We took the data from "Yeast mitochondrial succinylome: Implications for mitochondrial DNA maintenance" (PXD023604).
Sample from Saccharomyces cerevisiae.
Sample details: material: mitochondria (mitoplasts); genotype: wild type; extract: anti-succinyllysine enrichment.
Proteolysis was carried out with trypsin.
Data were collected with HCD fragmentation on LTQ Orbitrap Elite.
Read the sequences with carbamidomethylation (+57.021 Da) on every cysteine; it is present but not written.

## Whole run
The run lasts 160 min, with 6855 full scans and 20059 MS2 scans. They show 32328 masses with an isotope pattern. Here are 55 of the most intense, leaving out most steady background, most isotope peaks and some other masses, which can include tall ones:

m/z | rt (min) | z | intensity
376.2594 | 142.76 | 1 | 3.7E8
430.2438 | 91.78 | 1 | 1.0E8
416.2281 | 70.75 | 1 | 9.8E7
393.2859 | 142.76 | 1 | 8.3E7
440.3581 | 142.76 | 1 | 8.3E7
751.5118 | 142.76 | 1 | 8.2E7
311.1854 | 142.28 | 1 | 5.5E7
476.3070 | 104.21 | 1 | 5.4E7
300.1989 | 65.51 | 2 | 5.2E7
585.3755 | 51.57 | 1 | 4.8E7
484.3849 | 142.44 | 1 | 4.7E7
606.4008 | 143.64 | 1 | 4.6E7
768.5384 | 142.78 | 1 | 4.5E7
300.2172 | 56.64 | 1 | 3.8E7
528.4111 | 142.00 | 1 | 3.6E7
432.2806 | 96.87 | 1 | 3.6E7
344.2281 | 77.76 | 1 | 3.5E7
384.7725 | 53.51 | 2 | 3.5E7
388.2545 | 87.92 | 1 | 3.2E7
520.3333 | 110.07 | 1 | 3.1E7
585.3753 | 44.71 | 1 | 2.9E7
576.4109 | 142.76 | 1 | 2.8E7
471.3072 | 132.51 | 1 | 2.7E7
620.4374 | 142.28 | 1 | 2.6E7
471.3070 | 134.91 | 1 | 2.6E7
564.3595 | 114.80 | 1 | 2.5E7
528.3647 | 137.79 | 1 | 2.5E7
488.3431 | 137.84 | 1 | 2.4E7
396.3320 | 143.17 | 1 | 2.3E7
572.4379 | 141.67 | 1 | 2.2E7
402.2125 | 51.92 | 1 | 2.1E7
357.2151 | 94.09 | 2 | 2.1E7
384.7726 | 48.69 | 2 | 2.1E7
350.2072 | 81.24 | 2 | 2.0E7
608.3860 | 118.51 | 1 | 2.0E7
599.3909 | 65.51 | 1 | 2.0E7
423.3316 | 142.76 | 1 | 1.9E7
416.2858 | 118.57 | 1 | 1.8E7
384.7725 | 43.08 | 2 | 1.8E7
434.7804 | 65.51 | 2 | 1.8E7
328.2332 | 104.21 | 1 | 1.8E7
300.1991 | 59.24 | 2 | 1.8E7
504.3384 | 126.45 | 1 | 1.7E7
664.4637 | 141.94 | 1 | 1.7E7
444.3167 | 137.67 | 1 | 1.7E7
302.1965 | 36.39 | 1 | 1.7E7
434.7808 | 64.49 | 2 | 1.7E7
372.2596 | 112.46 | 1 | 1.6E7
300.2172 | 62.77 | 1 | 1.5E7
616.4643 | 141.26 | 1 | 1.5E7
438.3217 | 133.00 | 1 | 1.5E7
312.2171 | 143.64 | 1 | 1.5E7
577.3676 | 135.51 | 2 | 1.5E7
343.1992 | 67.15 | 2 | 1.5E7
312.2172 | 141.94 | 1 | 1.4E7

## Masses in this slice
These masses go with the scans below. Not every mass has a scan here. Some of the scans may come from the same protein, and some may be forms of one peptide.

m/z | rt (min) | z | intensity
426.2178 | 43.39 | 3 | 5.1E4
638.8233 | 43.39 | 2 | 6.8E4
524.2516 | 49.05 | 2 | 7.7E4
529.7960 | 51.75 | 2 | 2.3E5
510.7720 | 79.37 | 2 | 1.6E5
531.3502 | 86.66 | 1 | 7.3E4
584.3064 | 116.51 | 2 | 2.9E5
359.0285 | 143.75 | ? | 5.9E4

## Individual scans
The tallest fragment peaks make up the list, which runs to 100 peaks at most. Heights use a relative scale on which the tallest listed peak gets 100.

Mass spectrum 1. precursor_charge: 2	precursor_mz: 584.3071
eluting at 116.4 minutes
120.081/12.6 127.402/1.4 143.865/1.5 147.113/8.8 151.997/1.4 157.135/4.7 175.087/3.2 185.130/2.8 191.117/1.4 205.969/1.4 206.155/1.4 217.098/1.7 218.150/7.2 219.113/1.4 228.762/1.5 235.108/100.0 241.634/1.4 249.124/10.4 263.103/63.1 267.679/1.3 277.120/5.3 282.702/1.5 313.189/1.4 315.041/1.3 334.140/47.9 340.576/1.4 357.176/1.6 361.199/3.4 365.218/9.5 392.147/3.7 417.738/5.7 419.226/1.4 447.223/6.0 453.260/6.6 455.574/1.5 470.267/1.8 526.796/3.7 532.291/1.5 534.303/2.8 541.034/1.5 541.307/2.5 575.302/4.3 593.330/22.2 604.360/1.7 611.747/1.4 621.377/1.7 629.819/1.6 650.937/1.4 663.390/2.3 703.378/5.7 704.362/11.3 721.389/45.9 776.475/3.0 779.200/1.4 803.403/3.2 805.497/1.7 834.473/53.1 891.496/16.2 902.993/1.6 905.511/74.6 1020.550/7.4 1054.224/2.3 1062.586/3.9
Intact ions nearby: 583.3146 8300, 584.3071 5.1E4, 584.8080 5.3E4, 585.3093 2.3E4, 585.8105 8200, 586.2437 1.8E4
Best match: DFALQK(+100.02)FAK - 0.99
Source protein: GrpE protein homolog, mitochondrial (MGE1, P38523)
Fragment matches: 147.113 -> y1; 218.150 -> y2; 365.218 -> y3; 593.330 -> y4; 721.389 -> y5; 361.199 -> y5++; 834.473 -> y6; 417.738 -> y6++; 905.511 -> y7; 453.260 -> y7++; 526.796 -> y8++; 263.103 -> b2; 334.140 -> b3; 447.223 -> b4; 704.362 -> y5-NH3; 235.108 -> a2; 419.226 -> a4; 575.302 -> parent-H2O++; 157.135 -> int. AL-CO; 185.130 -> int. AL; 191.117 -> int. FA-CO; 219.113 -> int. FA; 313.189 -> int. ALQ; 357.176 -> int. QK(+100.02); 120.081 -> imm. F

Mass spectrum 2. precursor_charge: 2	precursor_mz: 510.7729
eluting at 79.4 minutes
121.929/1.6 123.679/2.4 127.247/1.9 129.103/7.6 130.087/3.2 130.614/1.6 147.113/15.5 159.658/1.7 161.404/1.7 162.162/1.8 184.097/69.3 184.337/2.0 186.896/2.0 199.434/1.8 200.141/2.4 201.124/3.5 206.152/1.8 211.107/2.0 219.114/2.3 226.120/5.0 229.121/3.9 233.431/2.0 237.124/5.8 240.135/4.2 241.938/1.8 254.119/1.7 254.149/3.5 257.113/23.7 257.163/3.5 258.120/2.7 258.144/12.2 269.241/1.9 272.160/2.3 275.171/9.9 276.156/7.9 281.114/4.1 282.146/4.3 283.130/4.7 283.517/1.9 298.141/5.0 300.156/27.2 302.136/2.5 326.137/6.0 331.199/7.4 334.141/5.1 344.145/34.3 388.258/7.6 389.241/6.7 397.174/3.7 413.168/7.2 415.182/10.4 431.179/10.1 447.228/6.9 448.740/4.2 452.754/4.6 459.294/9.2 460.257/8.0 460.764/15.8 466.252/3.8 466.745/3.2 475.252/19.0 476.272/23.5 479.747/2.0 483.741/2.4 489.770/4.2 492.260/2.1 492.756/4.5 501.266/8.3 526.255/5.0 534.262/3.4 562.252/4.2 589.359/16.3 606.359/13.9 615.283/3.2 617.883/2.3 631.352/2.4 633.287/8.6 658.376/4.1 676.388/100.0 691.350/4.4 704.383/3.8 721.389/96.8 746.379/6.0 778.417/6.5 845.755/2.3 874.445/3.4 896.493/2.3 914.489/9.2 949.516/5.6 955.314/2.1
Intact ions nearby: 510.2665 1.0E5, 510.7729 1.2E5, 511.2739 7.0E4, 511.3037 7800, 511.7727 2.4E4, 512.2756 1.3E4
Best match: AK(+100.02)DFALQK - 0.99
Source protein: GrpE protein homolog, mitochondrial (MGE1, P38523)
Fragment matches: 147.113 -> y1; 275.171 -> y2; 388.258 -> y3; 459.294 -> y4; 606.359 -> y5; 721.389 -> y6; 949.516 -> y7; 475.252 -> y7++; 300.156 -> b2; 415.182 -> b3; 562.252 -> b4; 633.287 -> b5; 746.379 -> b6; 874.445 -> b7; 129.103 -> y1-H2O; 130.087 -> y1-NH3; 257.163 -> y2-H2O; 258.144 -> y2-NH3; 466.252 -> y7-H2O++; 466.745 -> y7-NH3++; 282.146 -> b2-H2O; 283.130 -> b2-NH3; 397.174 -> b3-H2O; 615.283 -> b5-H2O; 272.160 -> a2; 334.141 -> int. DFA; 447.228 -> int. DFAL; 460.257 -> int. FALQ

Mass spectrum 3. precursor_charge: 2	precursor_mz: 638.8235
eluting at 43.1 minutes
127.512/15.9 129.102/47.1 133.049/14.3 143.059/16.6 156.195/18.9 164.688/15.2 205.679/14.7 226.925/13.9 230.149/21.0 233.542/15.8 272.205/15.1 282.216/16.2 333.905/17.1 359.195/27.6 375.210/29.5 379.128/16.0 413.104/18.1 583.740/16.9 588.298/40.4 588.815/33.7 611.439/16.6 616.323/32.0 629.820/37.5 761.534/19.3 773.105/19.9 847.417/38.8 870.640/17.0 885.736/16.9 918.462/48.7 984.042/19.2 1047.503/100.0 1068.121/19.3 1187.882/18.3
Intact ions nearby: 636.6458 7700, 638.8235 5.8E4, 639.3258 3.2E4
Best match: TKEASELK(+100.02)DR - 0.90
Source protein: GrpE protein homolog, mitochondrial (MGE1, P38523)
Fragment matches: 847.417 -> y6; 918.462 -> y7; 1047.503 -> y8; 588.298 -> y9++; 230.149 -> b2; 359.195 -> b3; 629.820 -> parent-H2O++

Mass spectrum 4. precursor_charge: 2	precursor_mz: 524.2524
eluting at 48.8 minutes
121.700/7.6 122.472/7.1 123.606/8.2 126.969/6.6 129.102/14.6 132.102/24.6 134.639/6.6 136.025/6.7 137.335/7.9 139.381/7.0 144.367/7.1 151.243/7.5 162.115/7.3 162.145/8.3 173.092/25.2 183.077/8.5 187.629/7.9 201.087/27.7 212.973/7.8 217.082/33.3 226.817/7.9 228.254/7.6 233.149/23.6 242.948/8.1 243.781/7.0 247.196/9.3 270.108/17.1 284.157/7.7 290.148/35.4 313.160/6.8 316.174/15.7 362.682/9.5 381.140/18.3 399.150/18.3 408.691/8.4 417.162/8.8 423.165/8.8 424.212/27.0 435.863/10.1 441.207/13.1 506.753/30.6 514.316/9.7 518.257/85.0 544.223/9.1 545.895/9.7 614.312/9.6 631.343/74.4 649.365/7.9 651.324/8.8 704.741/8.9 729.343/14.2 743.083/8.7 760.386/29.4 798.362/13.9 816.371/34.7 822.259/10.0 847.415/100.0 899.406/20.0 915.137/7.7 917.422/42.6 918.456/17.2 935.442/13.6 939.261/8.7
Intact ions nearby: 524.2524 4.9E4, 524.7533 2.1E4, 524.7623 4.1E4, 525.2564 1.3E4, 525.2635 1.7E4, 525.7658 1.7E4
Best match: EASELK(+100.02)DR - 0.99
Source protein: GrpE protein homolog, mitochondrial (MGE1, P38523)
Fragment matches: 290.148 -> y2; 518.257 -> y3; 631.343 -> y4; 316.174 -> y4++; 760.386 -> y5; 847.415 -> y6; 424.212 -> y6++; 918.456 -> y7; 201.087 -> b2; 417.162 -> b4; 614.312 -> y4-NH3; 183.077 -> b2-H2O; 270.108 -> b3-H2O; 399.150 -> b4-H2O; 173.092 -> a2; 217.082 -> int. SE

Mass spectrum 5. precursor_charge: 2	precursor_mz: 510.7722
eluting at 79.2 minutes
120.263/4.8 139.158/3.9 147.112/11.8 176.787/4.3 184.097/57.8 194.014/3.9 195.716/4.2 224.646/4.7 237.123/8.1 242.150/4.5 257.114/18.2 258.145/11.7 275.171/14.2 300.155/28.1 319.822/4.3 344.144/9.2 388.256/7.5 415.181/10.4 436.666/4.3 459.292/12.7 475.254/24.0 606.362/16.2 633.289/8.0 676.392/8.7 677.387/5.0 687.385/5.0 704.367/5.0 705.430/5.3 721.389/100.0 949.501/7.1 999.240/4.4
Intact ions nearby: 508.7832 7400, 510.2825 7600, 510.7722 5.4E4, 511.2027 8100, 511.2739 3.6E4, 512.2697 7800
The same precursor as scan 2 and at about the same time. The peaks in common include that scan's y1, y2, y3, y4, y5, y6, y7 and y7++.
Best match: AK(+100.02)DFALQK - 0.99
Source protein: GrpE protein homolog, mitochondrial (MGE1, P38523)
Fragment matches: 147.112 -> y1; 275.171 -> y2; 388.256 -> y3; 459.292 -> y4; 606.362 -> y5; 721.389 -> y6; 949.501 -> y7; 475.254 -> y7++; 300.155 -> b2; 415.181 -> b3; 633.289 -> b5; 258.145 -> y2-NH3; 704.367 -> y6-NH3; 242.150 -> int. LQ; 344.144 -> int. K(+100.02)D

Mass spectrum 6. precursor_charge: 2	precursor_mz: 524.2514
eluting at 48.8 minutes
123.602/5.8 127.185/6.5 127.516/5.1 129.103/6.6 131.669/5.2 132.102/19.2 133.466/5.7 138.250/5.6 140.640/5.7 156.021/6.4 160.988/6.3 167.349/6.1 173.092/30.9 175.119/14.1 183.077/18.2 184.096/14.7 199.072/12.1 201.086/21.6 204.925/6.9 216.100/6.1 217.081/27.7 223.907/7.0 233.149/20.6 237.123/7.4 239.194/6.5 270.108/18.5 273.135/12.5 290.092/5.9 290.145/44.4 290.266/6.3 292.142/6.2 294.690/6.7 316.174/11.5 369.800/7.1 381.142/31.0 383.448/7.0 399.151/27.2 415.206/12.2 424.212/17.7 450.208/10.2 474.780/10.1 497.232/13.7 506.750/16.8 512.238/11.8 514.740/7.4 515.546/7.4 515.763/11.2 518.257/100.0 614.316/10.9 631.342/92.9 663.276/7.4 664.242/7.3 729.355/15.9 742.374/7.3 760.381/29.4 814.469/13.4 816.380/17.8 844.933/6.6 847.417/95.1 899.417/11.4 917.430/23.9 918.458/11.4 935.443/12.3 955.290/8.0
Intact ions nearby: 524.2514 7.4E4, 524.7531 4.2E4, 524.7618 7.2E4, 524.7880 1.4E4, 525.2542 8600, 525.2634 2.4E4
Same precursor as scan 4 and at about the same time. Recurring here: that scan's y2, y3, y4, y4++, y5, y6, y6++ and y7.
Best match: EASELK(+100.02)DR - 0.99
Source protein: GrpE protein homolog, mitochondrial (MGE1, P38523)
Fragment matches: 175.119 -> y1; 290.145 -> y2; 518.257 -> y3; 631.342 -> y4; 316.174 -> y4++; 760.381 -> y5; 847.417 -> y6; 424.212 -> y6++; 918.458 -> y7; 201.086 -> b2; 614.316 -> y4-NH3; 742.374 -> y5-H2O; 415.206 -> y6-H2O++; 183.077 -> b2-H2O; 270.108 -> b3-H2O; 399.151 -> b4-H2O; 512.238 -> b5-H2O; 173.092 -> a2; 199.072 -> int. SE-H2O; 217.081 -> int. SE

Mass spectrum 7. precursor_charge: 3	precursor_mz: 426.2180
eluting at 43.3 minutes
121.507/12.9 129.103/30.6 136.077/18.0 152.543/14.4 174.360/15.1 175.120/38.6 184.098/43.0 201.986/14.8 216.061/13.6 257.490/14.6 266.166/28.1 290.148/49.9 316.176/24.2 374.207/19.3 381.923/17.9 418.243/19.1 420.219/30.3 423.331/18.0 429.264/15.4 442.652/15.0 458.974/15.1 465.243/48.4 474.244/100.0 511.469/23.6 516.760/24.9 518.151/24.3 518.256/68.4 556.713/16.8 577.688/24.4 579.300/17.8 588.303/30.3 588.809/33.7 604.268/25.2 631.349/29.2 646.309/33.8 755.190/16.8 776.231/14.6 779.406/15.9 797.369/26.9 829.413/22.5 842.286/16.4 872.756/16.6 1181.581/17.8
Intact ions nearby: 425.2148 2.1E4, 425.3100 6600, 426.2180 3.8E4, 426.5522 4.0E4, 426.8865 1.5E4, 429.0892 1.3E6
Relative to scan 4, this peptide measures about 229.14 Da heavier. Recurring here: scan 4's y2, y3, y4 and y4++. Shifted by that mass: that scan's b4 to 646.309 (b6 here).
Best match: TKEASELK(+100.02)DR - 0.95
Source protein: GrpE protein homolog, mitochondrial (MGE1, P38523)
Fragment matches: 175.120 -> y1; 290.148 -> y2; 518.256 -> y3; 631.349 -> y4; 316.176 -> y4++; 588.303 -> y9++; 646.309 -> b6; 829.413 -> y6-H2O; 579.300 -> y9-H2O++; 420.219 -> parent-H2O+++; 588.809 -> y9++ isotope

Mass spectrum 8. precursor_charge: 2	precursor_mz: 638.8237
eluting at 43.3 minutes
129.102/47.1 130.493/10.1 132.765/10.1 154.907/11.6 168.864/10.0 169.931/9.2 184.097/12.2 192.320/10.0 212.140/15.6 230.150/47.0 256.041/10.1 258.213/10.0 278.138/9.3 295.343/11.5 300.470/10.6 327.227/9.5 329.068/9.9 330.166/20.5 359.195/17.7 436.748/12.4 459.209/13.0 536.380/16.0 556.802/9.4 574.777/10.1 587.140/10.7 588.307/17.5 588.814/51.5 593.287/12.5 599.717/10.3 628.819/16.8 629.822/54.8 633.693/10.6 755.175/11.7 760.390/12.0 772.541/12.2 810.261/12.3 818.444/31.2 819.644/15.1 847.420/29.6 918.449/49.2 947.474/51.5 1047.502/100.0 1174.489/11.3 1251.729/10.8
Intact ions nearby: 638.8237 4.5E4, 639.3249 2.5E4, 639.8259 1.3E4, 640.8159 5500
The same precursor as scan 3 and at about the same time. Recurring here: scan 3's b2, b3, y6, y7, y8 and y9++.
Best match: TKEASELK(+100.02)DR - 0.99
Source protein: GrpE protein homolog, mitochondrial (MGE1, P38523)
Fragment matches: 760.390 -> y5; 847.420 -> y6; 918.449 -> y7; 1047.502 -> y8; 588.307 -> y9++; 230.150 -> b2; 359.195 -> b3; 212.140 -> b2-H2O; 629.822 -> parent-H2O++; 330.166 -> int. SEL

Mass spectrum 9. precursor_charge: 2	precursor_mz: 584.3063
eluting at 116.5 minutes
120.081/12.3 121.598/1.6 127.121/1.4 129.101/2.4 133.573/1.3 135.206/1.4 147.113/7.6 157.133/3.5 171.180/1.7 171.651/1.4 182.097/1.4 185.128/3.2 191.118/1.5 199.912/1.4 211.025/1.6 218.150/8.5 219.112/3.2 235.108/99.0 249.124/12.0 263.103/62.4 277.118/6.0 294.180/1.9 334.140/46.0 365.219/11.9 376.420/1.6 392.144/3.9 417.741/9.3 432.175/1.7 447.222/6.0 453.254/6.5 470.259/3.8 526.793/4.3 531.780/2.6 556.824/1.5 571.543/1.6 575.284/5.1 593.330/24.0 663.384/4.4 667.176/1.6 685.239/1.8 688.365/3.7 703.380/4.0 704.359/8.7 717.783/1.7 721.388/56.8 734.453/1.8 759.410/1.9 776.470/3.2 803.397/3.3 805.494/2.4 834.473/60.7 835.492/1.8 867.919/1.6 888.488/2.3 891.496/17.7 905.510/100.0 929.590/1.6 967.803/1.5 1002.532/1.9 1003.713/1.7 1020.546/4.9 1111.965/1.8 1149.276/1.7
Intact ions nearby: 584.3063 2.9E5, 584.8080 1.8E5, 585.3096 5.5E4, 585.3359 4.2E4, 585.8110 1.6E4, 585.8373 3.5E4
Same precursor as scan 1 and at about the same time. Shared peaks include that scan's y3, y4, y5, y6, y6++, y7, y7++ and y8++.
Best match: DFALQK(+100.02)FAK - 0.99
Source protein: GrpE protein homolog, mitochondrial (MGE1, P38523)
Fragment matches: 147.113 -> y1; 218.150 -> y2; 365.219 -> y3; 593.330 -> y4; 721.388 -> y5; 834.473 -> y6; 417.741 -> y6++; 905.510 -> y7; 453.254 -> y7++; 526.793 -> y8++; 263.103 -> b2; 334.140 -> b3; 447.222 -> b4; 575.284 -> b5; 803.397 -> b6; 129.101 -> y1-H2O; 704.359 -> y5-NH3; 888.488 -> y7-NH3; 235.108 -> a2; 157.133 -> int. AL-CO; 185.128 -> int. AL; 191.118 -> int. FA-CO; 219.112 -> int. FA; 470.259 -> int. LQK(+100.02); 120.081 -> imm. F

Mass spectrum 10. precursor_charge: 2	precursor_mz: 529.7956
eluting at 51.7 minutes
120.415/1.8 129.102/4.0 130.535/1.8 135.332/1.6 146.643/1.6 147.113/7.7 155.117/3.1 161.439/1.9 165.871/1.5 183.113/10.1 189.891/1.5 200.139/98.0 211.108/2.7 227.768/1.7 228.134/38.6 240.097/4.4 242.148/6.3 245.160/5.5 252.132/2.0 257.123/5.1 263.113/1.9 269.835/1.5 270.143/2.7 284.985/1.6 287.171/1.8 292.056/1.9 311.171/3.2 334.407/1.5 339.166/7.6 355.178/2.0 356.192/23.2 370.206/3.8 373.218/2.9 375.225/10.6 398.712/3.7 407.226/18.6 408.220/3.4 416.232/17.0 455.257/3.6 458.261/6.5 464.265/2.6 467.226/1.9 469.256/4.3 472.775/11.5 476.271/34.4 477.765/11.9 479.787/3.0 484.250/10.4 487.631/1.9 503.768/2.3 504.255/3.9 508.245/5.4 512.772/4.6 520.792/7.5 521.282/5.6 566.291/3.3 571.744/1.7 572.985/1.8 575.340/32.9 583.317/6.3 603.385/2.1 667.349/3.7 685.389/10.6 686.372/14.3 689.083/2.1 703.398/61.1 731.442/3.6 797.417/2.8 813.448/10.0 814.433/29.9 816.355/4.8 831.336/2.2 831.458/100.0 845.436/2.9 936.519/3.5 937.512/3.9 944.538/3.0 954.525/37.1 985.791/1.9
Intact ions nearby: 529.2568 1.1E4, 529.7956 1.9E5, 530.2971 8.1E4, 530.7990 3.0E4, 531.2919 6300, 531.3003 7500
Best match: NLQQVTK(+100.02)K - 0.99
Source protein: GrpE protein homolog, mitochondrial (MGE1, P38523)
Fragment matches: 147.113 -> y1; 375.225 -> y2; 476.271 -> y3; 575.340 -> y4; 703.398 -> y5; 831.458 -> y6; 416.232 -> y6++; 944.538 -> y7; 472.775 -> y7++; 228.134 -> b2; 356.192 -> b3; 484.250 -> b4; 583.317 -> b5; 129.102 -> y1-H2O; 458.261 -> y3-H2O; 685.389 -> y5-H2O; 686.372 -> y5-NH3; 813.448 -> y6-H2O; 814.433 -> y6-NH3; 407.226 -> y6-H2O++; 464.265 -> y7-NH3++; 211.108 -> b2-NH3; 339.166 -> b3-NH3; 467.226 -> b4-NH3; 566.291 -> b5-NH3; 200.139 -> a2; 520.792 -> parent-H2O++; 521.282 -> parent-NH3++; 242.148 -> int. LQ; 257.123 -> int. QQ; 370.206 -> int. LQQ

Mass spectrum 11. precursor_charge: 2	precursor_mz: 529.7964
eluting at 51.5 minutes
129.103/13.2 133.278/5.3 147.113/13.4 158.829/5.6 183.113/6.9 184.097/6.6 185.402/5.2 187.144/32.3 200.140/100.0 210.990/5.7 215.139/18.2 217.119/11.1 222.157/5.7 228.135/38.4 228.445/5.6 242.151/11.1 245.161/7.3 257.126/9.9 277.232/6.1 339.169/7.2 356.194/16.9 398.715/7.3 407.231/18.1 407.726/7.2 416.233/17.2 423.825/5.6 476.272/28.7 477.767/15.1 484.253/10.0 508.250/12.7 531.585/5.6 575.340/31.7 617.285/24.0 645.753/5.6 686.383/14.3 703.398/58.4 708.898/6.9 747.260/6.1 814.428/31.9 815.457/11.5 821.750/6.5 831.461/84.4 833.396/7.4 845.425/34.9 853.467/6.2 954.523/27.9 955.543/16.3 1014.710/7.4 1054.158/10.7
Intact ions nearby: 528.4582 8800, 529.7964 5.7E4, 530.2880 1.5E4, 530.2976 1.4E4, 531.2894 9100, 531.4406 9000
The same precursor as scan 10 and at about the same time. The peaks in common include scan 10's b3, b4, y1, y3, y4, y5, y6 and y6++.
Best match: NLQQVTK(+100.02)K - 0.99
Source protein: GrpE protein homolog, mitochondrial (MGE1, P38523)
Fragment matches: 147.113 -> y1; 476.272 -> y3; 575.340 -> y4; 703.398 -> y5; 831.461 -> y6; 416.233 -> y6++; 228.135 -> b2; 356.194 -> b3; 484.253 -> b4; 129.103 -> y1-H2O; 814.428 -> y6-NH3; 407.231 -> y6-H2O++; 339.169 -> b3-NH3; 200.140 -> a2; 242.151 -> int. LQ; 257.126 -> int. QQ

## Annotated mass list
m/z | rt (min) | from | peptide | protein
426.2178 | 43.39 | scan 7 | TKEASELK(+100.02)DR | MGE1
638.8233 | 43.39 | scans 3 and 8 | TKEASELK(+100.02)DR | MGE1
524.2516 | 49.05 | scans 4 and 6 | EASELK(+100.02)DR | MGE1
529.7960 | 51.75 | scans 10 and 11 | NLQQVTK(+100.02)K | MGE1
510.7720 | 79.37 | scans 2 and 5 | AK(+100.02)DFALQK | MGE1
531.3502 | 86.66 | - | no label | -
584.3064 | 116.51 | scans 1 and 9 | DFALQK(+100.02)FAK | MGE1
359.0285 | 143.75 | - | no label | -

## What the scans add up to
- Scans 1, 2, 3, 4, 5, 6, 7, 8, 9, 10 and 11: 5 peptides of GrpE protein homolog, mitochondrial (MGE1, P38523). These scans cover residues 78-87, 97-104 and 109-119 of its 228 residues.